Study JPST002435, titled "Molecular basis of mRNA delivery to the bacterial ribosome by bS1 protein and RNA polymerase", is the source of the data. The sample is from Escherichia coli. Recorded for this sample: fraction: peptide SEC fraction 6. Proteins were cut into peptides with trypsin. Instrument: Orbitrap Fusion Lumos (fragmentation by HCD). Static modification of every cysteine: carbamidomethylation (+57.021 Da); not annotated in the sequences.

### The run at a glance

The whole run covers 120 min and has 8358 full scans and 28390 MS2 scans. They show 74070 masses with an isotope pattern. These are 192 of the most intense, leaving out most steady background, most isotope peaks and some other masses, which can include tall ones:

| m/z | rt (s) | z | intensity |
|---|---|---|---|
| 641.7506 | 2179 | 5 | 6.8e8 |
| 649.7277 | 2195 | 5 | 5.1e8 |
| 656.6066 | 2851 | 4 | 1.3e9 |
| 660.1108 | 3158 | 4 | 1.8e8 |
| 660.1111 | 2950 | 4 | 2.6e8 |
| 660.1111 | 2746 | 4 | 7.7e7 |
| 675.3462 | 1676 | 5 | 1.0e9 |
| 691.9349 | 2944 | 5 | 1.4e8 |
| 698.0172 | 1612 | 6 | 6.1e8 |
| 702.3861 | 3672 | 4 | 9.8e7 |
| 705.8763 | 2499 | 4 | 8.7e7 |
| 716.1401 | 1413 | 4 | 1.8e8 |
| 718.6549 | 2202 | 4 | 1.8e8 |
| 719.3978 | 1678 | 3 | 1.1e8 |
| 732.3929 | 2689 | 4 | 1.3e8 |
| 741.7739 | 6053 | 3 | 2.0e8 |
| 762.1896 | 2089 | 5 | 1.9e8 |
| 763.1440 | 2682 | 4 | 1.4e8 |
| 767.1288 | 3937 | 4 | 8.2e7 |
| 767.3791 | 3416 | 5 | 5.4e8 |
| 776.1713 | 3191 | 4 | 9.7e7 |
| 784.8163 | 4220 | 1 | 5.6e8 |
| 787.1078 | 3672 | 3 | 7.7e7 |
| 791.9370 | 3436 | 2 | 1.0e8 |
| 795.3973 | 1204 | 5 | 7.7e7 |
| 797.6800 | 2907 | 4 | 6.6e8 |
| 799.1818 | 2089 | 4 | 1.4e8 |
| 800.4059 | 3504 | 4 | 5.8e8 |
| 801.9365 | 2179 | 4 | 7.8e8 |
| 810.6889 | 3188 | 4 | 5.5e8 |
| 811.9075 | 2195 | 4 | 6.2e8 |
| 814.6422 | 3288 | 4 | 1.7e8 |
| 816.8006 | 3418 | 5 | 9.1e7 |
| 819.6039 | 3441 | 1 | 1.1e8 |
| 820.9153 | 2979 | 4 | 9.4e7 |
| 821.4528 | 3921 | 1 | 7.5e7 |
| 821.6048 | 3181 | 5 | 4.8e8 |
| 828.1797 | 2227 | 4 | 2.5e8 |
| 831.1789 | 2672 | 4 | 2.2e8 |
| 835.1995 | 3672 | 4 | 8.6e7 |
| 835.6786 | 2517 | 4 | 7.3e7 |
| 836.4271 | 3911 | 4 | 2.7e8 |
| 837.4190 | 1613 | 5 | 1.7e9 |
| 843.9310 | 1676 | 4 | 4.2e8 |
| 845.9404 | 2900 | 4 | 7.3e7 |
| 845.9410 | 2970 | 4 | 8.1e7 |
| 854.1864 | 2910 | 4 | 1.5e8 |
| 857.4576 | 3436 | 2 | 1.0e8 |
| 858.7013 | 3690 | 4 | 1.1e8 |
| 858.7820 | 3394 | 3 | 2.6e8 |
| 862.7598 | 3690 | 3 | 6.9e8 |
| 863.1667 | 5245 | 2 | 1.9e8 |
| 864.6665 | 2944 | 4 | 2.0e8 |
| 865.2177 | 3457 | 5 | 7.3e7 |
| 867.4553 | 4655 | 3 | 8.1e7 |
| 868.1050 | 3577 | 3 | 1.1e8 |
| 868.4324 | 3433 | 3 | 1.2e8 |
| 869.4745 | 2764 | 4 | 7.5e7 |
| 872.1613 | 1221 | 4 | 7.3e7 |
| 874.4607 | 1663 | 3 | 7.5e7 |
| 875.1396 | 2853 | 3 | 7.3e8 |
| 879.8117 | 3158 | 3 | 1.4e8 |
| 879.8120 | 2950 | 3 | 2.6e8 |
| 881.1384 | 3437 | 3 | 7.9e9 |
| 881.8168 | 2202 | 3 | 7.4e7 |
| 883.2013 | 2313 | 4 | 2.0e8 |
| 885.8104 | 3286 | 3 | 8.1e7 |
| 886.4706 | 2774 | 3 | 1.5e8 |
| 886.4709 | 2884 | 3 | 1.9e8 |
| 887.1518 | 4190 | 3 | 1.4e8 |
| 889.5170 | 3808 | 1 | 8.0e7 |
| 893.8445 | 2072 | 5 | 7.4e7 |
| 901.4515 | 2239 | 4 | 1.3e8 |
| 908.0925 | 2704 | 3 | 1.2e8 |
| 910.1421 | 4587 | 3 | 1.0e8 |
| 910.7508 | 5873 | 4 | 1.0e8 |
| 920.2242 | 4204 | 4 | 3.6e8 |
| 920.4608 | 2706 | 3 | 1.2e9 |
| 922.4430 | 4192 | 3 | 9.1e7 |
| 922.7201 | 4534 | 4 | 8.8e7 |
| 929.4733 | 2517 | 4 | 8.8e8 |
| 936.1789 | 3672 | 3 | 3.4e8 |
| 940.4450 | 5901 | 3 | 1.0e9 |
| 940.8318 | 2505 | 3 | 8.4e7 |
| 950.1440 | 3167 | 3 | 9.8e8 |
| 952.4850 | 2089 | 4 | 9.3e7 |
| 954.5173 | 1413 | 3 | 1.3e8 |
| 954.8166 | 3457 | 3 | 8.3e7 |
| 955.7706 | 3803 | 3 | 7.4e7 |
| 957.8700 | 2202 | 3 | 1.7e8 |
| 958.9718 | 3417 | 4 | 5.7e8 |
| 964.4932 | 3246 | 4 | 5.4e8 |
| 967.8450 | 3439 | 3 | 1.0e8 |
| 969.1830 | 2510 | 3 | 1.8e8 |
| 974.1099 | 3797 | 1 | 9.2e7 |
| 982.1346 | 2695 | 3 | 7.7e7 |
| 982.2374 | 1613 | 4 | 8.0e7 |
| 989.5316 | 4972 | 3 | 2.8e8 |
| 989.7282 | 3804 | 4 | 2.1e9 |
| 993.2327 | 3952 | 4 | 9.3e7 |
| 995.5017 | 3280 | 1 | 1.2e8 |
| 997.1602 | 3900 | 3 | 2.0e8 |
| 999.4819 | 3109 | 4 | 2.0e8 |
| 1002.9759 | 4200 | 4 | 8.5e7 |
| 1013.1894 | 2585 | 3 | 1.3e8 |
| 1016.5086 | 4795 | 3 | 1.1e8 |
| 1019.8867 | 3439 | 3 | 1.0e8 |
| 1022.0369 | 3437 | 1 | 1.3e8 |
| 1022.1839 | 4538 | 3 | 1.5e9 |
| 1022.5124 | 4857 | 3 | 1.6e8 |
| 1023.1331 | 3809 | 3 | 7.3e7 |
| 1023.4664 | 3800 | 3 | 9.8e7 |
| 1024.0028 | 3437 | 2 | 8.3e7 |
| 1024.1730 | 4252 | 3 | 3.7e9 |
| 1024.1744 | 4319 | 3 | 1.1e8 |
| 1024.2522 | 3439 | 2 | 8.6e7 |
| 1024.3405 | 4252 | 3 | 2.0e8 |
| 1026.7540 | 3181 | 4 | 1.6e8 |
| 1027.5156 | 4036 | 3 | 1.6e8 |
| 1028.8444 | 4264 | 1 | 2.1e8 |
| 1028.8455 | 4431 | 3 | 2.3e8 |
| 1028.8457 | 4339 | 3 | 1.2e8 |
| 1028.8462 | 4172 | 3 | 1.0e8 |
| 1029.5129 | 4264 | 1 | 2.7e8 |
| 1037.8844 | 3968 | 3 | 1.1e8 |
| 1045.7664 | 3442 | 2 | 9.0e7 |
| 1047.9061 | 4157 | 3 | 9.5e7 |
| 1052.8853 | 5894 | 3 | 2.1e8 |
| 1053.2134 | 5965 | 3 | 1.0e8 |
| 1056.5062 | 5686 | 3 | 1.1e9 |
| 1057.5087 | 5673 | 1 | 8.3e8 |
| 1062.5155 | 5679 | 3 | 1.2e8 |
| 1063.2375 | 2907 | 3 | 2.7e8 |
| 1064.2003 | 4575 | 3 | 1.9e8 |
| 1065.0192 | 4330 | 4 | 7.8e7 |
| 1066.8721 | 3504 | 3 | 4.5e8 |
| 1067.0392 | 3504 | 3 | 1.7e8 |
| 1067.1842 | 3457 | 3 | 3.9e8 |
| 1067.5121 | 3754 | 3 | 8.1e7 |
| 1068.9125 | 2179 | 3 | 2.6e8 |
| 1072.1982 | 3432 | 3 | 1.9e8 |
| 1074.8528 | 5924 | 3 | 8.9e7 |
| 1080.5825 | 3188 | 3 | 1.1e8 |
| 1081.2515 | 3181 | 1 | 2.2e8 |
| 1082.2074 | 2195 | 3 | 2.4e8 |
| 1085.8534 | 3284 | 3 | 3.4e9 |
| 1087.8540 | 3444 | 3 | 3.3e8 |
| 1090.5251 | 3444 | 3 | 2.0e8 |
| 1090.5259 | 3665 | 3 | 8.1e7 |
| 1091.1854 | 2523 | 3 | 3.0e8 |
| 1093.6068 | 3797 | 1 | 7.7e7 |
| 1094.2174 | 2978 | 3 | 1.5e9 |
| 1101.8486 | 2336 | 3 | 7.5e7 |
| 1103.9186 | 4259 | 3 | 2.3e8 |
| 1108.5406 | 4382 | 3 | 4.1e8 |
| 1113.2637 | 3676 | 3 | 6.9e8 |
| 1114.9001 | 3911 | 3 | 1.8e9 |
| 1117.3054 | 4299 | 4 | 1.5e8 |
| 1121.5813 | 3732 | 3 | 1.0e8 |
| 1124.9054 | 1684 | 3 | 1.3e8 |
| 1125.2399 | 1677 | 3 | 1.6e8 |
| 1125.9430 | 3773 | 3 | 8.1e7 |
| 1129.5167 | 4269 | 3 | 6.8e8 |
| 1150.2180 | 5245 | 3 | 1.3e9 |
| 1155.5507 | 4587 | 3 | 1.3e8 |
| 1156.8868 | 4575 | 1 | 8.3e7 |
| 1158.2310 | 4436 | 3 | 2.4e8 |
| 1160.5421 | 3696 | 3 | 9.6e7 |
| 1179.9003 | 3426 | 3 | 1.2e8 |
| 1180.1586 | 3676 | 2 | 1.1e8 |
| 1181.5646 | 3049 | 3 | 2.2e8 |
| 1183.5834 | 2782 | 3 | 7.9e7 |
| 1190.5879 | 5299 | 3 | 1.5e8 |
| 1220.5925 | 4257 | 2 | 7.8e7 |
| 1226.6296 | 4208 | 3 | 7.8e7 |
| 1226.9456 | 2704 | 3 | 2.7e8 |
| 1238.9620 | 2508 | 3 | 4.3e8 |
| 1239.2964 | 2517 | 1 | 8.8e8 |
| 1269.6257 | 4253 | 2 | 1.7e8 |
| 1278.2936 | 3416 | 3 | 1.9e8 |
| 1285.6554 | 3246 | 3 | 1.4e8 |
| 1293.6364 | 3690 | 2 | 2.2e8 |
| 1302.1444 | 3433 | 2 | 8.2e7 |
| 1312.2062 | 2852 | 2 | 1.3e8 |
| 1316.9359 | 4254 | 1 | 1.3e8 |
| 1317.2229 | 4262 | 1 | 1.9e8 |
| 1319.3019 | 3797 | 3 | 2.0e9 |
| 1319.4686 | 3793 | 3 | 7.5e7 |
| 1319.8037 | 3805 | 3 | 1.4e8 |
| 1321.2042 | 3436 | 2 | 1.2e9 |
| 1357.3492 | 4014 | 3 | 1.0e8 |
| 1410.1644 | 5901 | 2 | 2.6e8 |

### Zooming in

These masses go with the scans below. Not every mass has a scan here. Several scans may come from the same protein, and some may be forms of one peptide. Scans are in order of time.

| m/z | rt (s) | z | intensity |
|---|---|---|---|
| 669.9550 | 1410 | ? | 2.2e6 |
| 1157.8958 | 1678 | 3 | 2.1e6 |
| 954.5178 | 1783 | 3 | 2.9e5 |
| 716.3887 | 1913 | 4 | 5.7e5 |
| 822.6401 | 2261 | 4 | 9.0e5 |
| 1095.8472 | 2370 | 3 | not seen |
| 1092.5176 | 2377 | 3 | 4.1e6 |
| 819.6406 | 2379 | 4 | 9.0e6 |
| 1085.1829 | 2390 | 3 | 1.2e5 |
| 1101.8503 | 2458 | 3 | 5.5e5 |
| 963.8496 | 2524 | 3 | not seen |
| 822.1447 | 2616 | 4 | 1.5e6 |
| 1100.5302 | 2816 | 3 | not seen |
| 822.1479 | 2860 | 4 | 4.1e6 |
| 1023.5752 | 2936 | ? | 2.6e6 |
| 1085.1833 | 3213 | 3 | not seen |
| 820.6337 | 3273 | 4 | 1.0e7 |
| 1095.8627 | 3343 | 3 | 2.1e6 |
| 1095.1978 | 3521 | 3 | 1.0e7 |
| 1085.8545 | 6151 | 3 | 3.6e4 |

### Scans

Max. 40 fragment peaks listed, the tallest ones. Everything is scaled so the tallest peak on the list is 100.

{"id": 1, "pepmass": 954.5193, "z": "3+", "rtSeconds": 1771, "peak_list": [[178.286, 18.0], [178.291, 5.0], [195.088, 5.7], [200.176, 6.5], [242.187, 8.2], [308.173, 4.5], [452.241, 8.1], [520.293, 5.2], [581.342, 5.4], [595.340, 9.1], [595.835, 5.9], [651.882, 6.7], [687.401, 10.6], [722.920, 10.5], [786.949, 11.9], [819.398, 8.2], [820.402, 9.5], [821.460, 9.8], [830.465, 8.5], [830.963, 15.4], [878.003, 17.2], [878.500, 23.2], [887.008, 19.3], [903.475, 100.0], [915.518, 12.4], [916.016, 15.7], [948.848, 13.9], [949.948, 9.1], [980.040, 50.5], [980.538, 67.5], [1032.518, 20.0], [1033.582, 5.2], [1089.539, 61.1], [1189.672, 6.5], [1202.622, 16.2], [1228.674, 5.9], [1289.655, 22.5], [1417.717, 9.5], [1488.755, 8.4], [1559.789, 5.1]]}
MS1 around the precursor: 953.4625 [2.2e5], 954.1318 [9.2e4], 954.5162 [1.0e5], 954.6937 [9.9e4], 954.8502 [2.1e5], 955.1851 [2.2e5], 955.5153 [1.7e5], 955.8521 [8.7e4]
Peak identities:
520.293 → y4
903.475 → y8
452.241 → y8^2
1032.518 → y9
1089.539 → y10
1202.622 → y11
1289.655 → y12
1417.717 → y13
1488.755 → y14
1559.789 → y15
195.088 → b2
308.173 → b3
1033.582 → b10
1189.672 → b12
595.340 → b12^2
651.882 → b13^2
687.401 → b14^2
722.920 → b15^2
786.949 → b16^2
830.465 → b17^2
887.008 → b18^2
915.518 → b19^2
980.040 → b20^2
821.460 → b17-H2O^2
878.003 → b18-H2O^2
878.500 → b18-NH3^2
948.848 → precursor-NH3^3
830.963 → b17^2 isotope
916.016 → b19^2 isotope
980.538 → b20^2 isotope
Match: GHIINKGEAIGVIAAQSIGEPGTQLTMR
Confidence in the match: 90%

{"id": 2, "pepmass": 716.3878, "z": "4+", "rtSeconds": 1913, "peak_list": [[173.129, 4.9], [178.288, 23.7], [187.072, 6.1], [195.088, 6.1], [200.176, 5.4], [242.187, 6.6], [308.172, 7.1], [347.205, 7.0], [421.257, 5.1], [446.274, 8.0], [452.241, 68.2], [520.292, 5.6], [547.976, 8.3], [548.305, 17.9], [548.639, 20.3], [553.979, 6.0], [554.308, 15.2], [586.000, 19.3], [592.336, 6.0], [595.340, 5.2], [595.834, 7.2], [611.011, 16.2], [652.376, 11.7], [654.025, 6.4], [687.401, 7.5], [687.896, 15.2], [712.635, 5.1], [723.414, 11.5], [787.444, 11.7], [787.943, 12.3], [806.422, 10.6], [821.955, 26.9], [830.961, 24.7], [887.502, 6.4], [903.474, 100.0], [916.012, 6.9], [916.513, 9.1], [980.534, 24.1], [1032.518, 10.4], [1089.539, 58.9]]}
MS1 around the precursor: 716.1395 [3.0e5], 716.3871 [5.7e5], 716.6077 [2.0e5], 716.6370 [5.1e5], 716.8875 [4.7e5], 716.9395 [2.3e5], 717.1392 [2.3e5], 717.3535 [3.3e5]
Relative to scan 1, this peptide measures about 0.99 Da heavier. Recurring here: scan 1's b2, b3, y4, y8, y8^2, y9 and y10. Shifted by that mass, divided by the ion's charge: that scan's b12^2 to 595.834, b13^2 to 652.376, b14^2 to 687.896, b15^2 to 723.414, b16^2 to 787.444.
Peak identities:
520.292 → y4
806.422 → y7
903.474 → y8
452.241 → y8^2
1032.518 → y9
1089.539 → y10
195.088 → b2
308.172 → b3
421.257 → b4
595.834 → b12^2
652.376 → b13^2
687.896 → b14^2
723.414 → b15^2
787.444 → b16^2
830.961 → b17^2
554.308 → b17^3
887.502 → b18^2
916.012 → b19^2
611.011 → b19^3
980.534 → b20^2
654.025 → b20^3
821.955 → b17-H2O^2
187.072 → internal GE
787.943 → b16^2 isotope
916.513 → b19^2 isotope
Match: GHIIN(deam)KGEAIGVIAAQSIGEPGTQLTMR
Confidence in the match: 85%

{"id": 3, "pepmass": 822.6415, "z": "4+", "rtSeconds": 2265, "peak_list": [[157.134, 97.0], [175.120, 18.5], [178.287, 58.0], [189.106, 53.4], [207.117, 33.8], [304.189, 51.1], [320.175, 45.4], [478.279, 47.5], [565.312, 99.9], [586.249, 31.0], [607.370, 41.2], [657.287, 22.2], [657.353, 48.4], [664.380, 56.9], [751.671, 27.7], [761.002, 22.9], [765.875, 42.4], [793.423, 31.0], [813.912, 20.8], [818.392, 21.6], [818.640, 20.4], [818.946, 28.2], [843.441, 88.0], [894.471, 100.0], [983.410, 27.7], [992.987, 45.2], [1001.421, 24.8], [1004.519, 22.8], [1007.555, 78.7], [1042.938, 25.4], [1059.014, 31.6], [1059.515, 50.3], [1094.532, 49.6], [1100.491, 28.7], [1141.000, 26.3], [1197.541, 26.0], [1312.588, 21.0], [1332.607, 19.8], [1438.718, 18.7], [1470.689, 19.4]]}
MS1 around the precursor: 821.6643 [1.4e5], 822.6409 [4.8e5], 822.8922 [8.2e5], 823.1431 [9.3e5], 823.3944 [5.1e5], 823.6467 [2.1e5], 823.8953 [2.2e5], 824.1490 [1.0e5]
Peak identities:
175.120 → y1
478.279 → y4
565.312 → y5
664.380 → y6
793.423 → y7
894.471 → y8
1007.555 → y9
843.441 → y15^2
1059.014 → y18^2
1094.532 → y19^2
586.249 → b6
657.287 → b7
1001.421 → b11
1100.491 → b12
1042.938 → b20^2
1141.000 → b22^2
1197.541 → b23^2
1312.588 → b25^2
992.987 → y17-H2O^2
983.410 → b11-H2O
1059.515 → y18^2 isotope
Match: GDGEQVAGGETVANW(ox)DPHTM(ox)PVITEVSGFVR
Confidence in the match: 35%

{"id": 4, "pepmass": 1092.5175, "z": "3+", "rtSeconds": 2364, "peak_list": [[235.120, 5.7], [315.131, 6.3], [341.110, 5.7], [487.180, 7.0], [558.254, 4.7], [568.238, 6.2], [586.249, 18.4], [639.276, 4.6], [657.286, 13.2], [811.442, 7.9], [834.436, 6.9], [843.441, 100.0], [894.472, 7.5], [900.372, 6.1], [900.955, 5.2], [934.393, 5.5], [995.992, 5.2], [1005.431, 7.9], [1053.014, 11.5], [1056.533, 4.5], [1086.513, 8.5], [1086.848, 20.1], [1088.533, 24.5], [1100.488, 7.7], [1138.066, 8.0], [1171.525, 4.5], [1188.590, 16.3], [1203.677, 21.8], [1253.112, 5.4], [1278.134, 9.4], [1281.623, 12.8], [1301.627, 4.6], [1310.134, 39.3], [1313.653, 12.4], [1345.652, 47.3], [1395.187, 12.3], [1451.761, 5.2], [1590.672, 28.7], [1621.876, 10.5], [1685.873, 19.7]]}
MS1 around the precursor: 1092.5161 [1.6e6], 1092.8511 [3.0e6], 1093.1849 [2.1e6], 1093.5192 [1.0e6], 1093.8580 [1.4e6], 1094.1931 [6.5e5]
Peak identities:
894.472 → y8
1203.677 → y11
1451.761 → y13
1685.873 → y15
843.441 → y15^2
900.955 → y16^2
995.992 → y17^2
1053.014 → y18^2
1088.533 → y19^2
1138.066 → y20^2
1188.590 → y21^2
1253.112 → y22^2
1281.623 → y23^2
1310.134 → y24^2
1345.652 → y25^2
1395.187 → y26^2
487.180 → b5
586.249 → b6
657.286 → b7
900.372 → b10
1100.488 → b12
1171.525 → b13
1590.672 → b16
1621.876 → y15-CH4SO
811.442 → y15-CH4SO^2
834.436 → y15-H2O^2
1056.533 → y19-CH4SO^2
1278.134 → y24-CH4SO^2
1301.627 → y24-NH3^2
1313.653 → y25-CH4SO^2
341.110 → b4-H2O
568.238 → b6-H2O
639.276 → b7-H2O
558.254 → a6
1086.513 → precursor-H2O^3
1086.848 → precursor-NH3^3
235.120 → internal PH
315.131 → internal GEQ
Match: GDGEQVAGGETVANW(kyn)DPHTM(ox)PVITEVSGFVR
Confidence in the match: 90%

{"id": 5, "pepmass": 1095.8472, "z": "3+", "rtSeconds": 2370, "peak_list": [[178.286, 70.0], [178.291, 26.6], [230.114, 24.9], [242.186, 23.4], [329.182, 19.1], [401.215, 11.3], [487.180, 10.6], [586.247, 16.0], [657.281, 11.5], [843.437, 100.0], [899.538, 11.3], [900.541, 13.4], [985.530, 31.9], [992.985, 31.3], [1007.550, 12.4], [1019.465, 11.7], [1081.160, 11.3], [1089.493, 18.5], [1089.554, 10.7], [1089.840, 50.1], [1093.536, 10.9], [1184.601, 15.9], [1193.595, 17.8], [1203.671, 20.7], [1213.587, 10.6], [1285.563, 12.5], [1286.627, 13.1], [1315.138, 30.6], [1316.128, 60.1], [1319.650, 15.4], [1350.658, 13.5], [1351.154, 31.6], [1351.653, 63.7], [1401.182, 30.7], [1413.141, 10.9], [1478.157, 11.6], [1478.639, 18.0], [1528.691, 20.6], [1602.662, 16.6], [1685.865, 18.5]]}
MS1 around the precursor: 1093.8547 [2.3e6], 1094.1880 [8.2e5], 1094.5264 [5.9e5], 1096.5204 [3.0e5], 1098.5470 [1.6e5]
Peak identities: none made
Match: not identified

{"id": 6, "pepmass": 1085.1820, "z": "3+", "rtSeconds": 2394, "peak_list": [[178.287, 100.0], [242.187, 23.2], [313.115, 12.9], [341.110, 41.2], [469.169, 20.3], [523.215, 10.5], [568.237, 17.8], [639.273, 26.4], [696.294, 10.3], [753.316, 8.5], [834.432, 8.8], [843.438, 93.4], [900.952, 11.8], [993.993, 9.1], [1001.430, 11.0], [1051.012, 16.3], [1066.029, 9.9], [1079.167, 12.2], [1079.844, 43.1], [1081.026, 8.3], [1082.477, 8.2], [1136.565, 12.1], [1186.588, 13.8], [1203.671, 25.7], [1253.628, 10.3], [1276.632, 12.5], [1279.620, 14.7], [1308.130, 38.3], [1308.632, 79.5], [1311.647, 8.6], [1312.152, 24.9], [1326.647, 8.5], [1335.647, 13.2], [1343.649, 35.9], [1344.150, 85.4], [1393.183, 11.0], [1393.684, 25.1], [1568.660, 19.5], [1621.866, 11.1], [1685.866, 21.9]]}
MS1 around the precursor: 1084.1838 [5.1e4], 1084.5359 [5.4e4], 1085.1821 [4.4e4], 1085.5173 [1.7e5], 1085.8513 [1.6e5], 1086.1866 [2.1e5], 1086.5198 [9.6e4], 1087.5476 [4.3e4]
Peak identities:
1203.671 → y11
1685.866 → y15
843.438 → y15^2
900.952 → y16^2
993.993 → y17^2
1051.012 → y18^2
1186.588 → y21^2
1279.620 → y23^2
1308.130 → y24^2
1343.649 → y25^2
1393.183 → y26^2
341.110 → b4
469.169 → b5
568.237 → b6
639.273 → b7
696.294 → b8
753.316 → b9
1082.477 → b12
1568.660 → b16
1621.866 → y15-CH4SO
834.432 → y15-H2O^2
1311.647 → y25-CH4SO^2
313.115 → a4
1079.167 → precursor-H2O^3
1308.632 → y24^2 isotope
1312.152 → y25-CH4SO^2 isotope
1344.150 → y25^2 isotope
1393.684 → y26^2 isotope
Match: GD(-h2o)GEQVAGGETVANWDPHTM(ox)PVITEVSGFVR
Confidence in the match: 20%
Other contenders: GDGE(-h2o)QVAGGETVANWDPHTM(ox)PVITEVSGFVR 15%

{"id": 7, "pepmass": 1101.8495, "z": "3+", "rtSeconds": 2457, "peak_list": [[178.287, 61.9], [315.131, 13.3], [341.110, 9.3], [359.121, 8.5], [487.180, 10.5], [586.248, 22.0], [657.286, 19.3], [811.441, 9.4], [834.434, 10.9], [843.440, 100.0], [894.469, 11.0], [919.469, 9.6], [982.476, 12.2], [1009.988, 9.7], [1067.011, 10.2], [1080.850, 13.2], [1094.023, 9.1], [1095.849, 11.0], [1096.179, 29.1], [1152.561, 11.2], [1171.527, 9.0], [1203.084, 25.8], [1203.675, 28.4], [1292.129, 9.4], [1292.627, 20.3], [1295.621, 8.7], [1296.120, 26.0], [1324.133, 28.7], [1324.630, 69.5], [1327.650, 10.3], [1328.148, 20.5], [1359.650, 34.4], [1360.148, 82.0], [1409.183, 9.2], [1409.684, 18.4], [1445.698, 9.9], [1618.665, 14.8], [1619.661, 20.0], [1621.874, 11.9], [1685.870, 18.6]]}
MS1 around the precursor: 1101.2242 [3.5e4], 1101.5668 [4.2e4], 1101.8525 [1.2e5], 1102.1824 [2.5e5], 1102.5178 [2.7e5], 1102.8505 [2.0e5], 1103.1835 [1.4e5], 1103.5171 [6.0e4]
Peak identities:
894.469 → y8
1203.675 → y11
1685.870 → y15
843.440 → y15^2
1009.988 → y17^2
1067.011 → y18^2
1295.621 → y23^2
1324.133 → y24^2
1359.650 → y25^2
1409.183 → y26^2
359.121 → b4
487.180 → b5
586.248 → b6
657.286 → b7
1171.527 → b13
1618.665 → b16
1621.874 → y15-CH4SO
811.441 → y15-CH4SO^2
834.434 → y15-H2O^2
1094.023 → y19-NH3^2
1292.129 → y24-CH4SO^2
1327.650 → y25-CH4SO^2
341.110 → b4-H2O
1095.849 → precursor-H2O^3
1096.179 → precursor-NH3^3
315.131 → internal GEQ
1292.627 → y24-CH4SO^2 isotope
1296.120 → y23^2 isotope
1324.630 → y24^2 isotope
1328.148 → y25-CH4SO^2 isotope
1360.148 → y25^2 isotope
1409.684 → y26^2 isotope
1619.661 → b16 isotope
Match: GDGEQVAGGETVANW(diox)DPHTM(ox)PVITEVSGFVR
Confidence in the match: 40%

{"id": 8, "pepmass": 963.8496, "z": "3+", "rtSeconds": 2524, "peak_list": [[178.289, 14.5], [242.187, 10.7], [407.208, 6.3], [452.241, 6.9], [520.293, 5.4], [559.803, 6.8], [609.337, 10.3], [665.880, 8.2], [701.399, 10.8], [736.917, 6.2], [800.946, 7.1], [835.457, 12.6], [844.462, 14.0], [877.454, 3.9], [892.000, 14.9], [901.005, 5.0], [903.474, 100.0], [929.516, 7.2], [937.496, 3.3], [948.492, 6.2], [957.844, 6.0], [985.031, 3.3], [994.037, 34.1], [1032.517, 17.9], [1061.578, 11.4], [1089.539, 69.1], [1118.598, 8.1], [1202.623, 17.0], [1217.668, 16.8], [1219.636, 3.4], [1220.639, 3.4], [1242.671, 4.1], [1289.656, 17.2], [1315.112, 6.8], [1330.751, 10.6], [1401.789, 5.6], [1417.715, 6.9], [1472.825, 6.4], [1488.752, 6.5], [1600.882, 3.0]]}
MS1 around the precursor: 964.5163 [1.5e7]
Compared with scan 1, this peptide measures about 27.99 Da heavier. Shared peaks include that scan's y8, y8^2, y9, y10, y11, y12, y13 and y14. Moved by the same mass, divided by the ion's charge: scan 1's b10 to 1061.578, b12 to 1217.668, b12^2 to 609.337, b13^2 to 665.880, b14^2 to 701.399.
Peak identities:
407.208 → y3
520.293 → y4
903.474 → y8
452.241 → y8^2
1032.517 → y9
1089.539 → y10
1202.623 → y11
1289.656 → y12
1417.715 → y13
1488.752 → y14
877.454 → b8
948.492 → b9
1061.578 → b10
1118.598 → b11
559.803 → b11^2
1217.668 → b12
609.337 → b12^2
1330.751 → b13
665.880 → b13^2
1401.789 → b14
701.399 → b14^2
1472.825 → b15
736.917 → b15^2
1600.882 → b16
800.946 → b16^2
844.462 → b17^2
901.005 → b18^2
929.516 → b19^2
994.037 → b20^2
835.457 → b17-H2O^2
892.000 → b18-H2O^2
985.031 → b20-H2O^2
957.844 → precursor-H2O^3
Match: GHIINK(fo)GEAIGVIAAQSIGEPGTQLTMR
Confidence in the match: 85%

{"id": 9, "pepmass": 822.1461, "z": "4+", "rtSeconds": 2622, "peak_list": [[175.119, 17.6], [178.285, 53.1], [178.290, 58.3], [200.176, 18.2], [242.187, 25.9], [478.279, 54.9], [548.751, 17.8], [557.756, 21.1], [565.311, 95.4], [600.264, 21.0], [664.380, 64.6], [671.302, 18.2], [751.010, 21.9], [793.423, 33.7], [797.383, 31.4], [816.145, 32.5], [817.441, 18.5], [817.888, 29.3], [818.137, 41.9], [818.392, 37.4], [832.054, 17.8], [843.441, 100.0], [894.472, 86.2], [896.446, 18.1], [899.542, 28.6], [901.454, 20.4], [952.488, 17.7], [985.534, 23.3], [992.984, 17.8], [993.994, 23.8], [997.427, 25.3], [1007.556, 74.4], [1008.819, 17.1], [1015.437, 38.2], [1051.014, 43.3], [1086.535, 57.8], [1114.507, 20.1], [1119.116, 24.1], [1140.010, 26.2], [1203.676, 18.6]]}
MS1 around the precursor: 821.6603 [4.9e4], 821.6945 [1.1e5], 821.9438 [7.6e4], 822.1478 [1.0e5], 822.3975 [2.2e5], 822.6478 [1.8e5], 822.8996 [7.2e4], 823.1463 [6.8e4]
Peak identities: none made
Match: no peptide assigned

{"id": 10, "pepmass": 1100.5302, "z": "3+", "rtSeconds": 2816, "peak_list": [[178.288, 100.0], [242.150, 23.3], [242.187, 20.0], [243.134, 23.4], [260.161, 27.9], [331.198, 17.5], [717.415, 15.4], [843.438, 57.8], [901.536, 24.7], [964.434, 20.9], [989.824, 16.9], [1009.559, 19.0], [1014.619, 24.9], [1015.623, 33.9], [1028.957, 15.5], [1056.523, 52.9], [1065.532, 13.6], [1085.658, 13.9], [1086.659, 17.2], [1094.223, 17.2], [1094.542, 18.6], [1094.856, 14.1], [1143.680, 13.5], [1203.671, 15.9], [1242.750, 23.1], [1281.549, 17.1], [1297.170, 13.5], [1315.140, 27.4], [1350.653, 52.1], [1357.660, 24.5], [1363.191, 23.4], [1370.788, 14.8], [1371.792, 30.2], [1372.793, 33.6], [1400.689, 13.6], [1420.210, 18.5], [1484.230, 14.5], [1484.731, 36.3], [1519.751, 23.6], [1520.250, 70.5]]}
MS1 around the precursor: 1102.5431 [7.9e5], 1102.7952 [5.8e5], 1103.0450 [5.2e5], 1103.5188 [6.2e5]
Peak identities: none made
Match: not identified

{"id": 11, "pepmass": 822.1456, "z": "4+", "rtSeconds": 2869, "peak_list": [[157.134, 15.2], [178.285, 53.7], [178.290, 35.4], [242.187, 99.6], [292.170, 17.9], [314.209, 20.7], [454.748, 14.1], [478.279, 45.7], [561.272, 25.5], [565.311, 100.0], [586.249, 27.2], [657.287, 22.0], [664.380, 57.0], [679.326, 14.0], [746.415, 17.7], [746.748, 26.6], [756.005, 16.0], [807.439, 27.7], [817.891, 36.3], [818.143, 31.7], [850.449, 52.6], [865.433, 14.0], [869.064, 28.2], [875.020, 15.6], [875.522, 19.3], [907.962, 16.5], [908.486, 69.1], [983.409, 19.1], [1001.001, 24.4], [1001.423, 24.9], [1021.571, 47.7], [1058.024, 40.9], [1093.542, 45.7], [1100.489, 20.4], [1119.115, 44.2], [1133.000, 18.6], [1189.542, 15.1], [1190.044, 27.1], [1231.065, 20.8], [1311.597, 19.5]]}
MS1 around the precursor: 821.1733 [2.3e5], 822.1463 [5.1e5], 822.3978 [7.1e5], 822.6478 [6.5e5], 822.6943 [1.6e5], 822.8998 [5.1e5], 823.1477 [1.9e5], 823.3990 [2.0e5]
Peak identities:
478.279 → y4
565.311 → y5
664.380 → y6
807.439 → y7
908.486 → y8
454.748 → y8^2
1021.571 → y9
850.449 → y15^2
907.962 → y16^2
1001.001 → y17^2
1058.024 → y18^2
1093.542 → y19^2
586.249 → b6
657.287 → b7
1001.423 → b11
1100.489 → b12
1133.000 → b22^2
1189.542 → b23^2
1311.597 → b25^2
983.409 → b11-H2O
1231.065 → b24-H2O^2
817.891 → precursor-NH3^4
314.209 → internal VIT
679.326 → internal PHTM(ox)PV
818.143 → precursor-NH3^4 isotope
1190.044 → b23^2 isotope
Match: GDGEQVAGGETVANWDPHTM(ox)PVITE(me)VSGFVR
Confidence in the match: 35%

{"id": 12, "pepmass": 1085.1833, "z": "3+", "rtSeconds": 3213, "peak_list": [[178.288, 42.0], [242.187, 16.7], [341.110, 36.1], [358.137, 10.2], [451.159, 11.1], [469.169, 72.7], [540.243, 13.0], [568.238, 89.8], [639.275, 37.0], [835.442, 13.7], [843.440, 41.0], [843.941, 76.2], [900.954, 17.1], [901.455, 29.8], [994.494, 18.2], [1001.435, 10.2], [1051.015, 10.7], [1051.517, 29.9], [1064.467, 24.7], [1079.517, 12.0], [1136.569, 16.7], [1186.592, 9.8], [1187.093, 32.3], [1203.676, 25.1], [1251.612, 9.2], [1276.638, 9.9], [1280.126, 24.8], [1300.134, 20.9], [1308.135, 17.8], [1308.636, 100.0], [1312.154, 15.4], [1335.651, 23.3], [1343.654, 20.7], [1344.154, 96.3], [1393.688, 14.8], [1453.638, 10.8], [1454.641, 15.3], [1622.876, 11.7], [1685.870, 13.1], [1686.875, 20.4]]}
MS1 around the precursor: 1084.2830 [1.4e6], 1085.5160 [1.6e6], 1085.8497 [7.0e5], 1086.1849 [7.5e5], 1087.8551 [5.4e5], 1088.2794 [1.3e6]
Peak identities:
1203.676 → y11
1685.870 → y15
843.440 → y15^2
900.954 → y16^2
1051.015 → y18^2
1186.592 → y21^2
1308.135 → y24^2
1343.654 → y25^2
341.110 → b4
469.169 → b5
568.238 → b6
639.275 → b7
1453.638 → b15
451.159 → b5-H2O
1064.467 → b12-H2O
540.243 → a6
843.941 → y15^2 isotope
901.455 → y16^2 isotope
1454.641 → b15 isotope
1686.875 → y15 isotope
Match: GD(-h2o)GEQVAGGETVANWDPHTM(ox)PVITEVSGFVR
Confidence in the match: 20%
Other contenders: GDGE(-h2o)QVAGGETVANWDPHTM(ox)PVITEVSGFVR 15%

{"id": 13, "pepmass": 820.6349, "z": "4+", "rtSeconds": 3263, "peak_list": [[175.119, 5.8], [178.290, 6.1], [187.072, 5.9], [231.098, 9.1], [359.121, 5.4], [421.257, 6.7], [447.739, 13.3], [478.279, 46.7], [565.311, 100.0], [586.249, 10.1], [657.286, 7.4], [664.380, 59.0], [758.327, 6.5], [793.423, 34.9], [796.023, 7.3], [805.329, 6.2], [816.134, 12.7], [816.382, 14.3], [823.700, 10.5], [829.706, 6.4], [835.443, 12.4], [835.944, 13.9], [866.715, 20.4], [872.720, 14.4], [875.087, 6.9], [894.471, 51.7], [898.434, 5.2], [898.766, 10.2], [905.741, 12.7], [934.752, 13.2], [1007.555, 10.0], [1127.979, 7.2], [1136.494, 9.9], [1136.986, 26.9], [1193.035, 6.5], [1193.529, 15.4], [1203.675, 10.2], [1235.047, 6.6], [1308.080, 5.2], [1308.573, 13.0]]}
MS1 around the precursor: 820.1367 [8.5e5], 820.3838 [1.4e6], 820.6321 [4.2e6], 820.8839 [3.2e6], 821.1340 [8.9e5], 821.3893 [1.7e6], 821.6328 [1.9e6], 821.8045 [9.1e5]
Peak identities:
175.119 → y1
421.257 → y3
478.279 → y4
565.311 → y5
664.380 → y6
793.423 → y7
894.471 → y8
447.739 → y8^2
1007.555 → y9
1203.675 → y11
835.443 → y15^2
875.087 → y24^3
898.766 → y25^3
359.121 → b4
586.249 → b6
657.286 → b7
1136.986 → b22^2
1193.529 → b23^2
1308.573 → b25^2
1127.979 → b22-H2O^2
1235.047 → b24-H2O^2
816.134 → precursor-H2O^4
816.382 → precursor-NH3^4
187.072 → internal GE
231.098 → internal TE
835.944 → y15^2 isotope
Match: GDGEQVAGGETVANWDPHTMPVITEVSGFVR + an aluminium ion in place of three protons (+23.958 Da) (site open)
Confidence in the match: 40%

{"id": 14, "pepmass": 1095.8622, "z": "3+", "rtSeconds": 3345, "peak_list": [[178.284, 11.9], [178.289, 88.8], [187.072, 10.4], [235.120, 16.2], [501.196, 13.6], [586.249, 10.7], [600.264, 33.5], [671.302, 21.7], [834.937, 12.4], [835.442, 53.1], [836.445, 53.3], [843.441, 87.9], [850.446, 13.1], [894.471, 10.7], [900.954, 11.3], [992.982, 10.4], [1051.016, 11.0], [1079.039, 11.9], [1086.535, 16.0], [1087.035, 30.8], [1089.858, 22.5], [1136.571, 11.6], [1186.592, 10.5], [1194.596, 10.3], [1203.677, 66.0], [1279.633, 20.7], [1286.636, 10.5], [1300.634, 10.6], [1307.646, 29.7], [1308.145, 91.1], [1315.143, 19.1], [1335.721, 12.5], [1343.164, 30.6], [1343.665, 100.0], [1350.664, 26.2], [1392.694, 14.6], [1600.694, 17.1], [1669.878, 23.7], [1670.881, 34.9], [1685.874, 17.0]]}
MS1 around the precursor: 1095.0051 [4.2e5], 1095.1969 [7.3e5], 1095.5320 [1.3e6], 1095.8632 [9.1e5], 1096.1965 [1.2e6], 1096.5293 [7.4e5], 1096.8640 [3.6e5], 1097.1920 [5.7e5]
Peak identities: none made
Match: no reliable match

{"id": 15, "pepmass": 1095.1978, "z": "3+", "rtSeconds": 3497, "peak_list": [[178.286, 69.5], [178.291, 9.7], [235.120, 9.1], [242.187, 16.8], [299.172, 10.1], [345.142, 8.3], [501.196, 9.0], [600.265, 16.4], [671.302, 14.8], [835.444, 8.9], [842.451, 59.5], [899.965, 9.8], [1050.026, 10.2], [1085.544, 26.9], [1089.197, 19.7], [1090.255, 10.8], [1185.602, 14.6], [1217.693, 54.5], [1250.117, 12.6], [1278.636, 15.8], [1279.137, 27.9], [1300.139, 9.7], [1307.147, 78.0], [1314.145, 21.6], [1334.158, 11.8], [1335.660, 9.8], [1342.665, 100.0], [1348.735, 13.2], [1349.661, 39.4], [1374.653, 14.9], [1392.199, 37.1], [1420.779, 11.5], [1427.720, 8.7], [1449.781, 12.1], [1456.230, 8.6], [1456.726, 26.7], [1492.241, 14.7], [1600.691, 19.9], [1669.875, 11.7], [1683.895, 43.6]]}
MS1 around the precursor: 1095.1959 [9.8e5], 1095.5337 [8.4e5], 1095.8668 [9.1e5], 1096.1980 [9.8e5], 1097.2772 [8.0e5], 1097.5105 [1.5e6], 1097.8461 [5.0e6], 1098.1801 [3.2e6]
Peak identities:
1217.693 → y11
1348.735 → y12
1449.781 → y13
1683.895 → y15
842.451 → y15^2
899.965 → y16^2
1050.026 → y18^2
1085.544 → y19^2
1185.602 → y21^2
1250.117 → y22^2
1278.636 → y23^2
1307.147 → y24^2
1342.665 → y25^2
1392.199 → y26^2
1456.230 → y27^2
501.196 → b5
600.265 → b6
671.302 → b7
1600.691 → b16
1334.158 → y25-NH3^2
1089.197 → precursor-H2O^3
235.120 → internal PH
299.172 → internal QVA
345.142 → internal GGET
1279.137 → y23^2 isotope
1456.726 → y27^2 isotope
Match: GDGE(me)QVAGGETVANWDPHTMPVITE(me)VSGFVR
Confidence in the match: 25%
Other contenders: GD(me)GEQVAGGETVANWDPHTMPVITE(me)VSGFVR 10%

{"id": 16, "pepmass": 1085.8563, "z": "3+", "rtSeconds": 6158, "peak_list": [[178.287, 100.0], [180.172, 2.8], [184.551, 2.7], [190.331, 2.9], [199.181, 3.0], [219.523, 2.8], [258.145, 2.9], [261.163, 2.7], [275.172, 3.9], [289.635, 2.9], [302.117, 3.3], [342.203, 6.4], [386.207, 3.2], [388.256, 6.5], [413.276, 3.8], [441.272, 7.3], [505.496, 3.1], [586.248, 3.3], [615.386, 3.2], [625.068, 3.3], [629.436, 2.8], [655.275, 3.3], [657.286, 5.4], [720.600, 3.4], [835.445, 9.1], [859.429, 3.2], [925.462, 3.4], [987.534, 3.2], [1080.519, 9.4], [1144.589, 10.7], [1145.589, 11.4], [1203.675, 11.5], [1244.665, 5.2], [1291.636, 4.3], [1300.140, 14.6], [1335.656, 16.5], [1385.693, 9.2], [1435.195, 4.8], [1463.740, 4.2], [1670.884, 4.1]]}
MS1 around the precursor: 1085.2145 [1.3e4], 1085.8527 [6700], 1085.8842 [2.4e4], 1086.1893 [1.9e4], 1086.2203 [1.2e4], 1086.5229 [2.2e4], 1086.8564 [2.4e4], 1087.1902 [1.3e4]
Compared with scan 4, this peptide measures about 19.98 Da lighter. Recurring here: scan 4's b6, b7 and y11. Shifted by that mass, divided by the ion's charge: that scan's y24^2 to 1300.140, y25^2 to 1335.656.
Peak identities:
1203.675 → y11
835.445 → y15^2
1300.140 → y24^2
1335.656 → y25^2
586.248 → b6
657.286 → b7
1291.636 → y24-NH3^2
386.207 → internal TVAN
Match: GDGEQVAGGETVANWDPHTMPVITEVSGFVR
Confidence in the match: 60%

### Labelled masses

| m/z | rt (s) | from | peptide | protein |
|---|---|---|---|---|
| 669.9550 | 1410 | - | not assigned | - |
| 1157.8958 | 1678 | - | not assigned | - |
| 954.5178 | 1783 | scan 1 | GHIINKGEAIGVIAAQSIGEPGTQLTMR | rpoC |
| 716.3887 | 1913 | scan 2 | GHIIN(deam)KGEAIGVIAAQSIGEPGTQLTMR | rpoC |
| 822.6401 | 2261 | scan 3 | GDGEQVAGGETVANW(ox)DPHTM(ox)PVITEVSGFVR (only a guess) | rpoC, if the peptide is right |
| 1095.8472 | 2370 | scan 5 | not assigned | - |
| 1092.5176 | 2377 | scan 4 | GDGEQVAGGETVANW(kyn)DPHTM(ox)PVITEVSGFVR | rpoC |
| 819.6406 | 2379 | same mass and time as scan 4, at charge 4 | GDGEQVAGGETVANW(kyn)DPHTM(ox)PVITEVSGFVR | rpoC |
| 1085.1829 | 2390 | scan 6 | GD(-h2o)GEQVAGGETVANWDPHTM(ox)PVITEVSGFVR (only a guess) | rpoC, if the peptide is right |
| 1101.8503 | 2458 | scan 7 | GDGEQVAGGETVANW(diox)DPHTM(ox)PVITEVSGFVR (only a guess) | rpoC, if the peptide is right |
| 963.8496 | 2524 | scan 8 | GHIINK(fo)GEAIGVIAAQSIGEPGTQLTMR | rpoC |
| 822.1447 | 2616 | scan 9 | not assigned | - |
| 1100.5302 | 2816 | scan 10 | not assigned | - |
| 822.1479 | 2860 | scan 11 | GDGEQVAGGETVANWDPHTM(ox)PVITE(me)VSGFVR (only a guess) | rpoC, if the peptide is right |
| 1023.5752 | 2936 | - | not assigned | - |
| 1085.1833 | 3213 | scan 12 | GD(-h2o)GEQVAGGETVANWDPHTM(ox)PVITEVSGFVR (only a guess) | rpoC, if the peptide is right |
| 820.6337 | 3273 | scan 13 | GDGEQVAGGETVANWDPHTMPVITEVSGFVR plus an aluminium ion in place of three protons (+23.958 Da), site not determined (only a guess) | rpoC, if the peptide is right |
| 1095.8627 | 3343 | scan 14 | not assigned | - |
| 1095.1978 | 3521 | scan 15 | GDGE(me)QVAGGETVANWDPHTMPVITE(me)VSGFVR (only a guess) | rpoC, if the peptide is right |
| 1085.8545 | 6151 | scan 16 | GDGEQVAGGETVANWDPHTMPVITEVSGFVR (uncertain) | rpoC, if the peptide is right |

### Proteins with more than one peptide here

- Scans 1, 2, 4 and 8: 2 peptides of DNA-directed RNA polymerase subunit beta' (rpoC, P0A8T8). These scans cover residues 906-933 and 1006-1036 of its 1407 residues. Scans 3, 6, 7, 11, 12, 13, 15 and 16 may belong here too.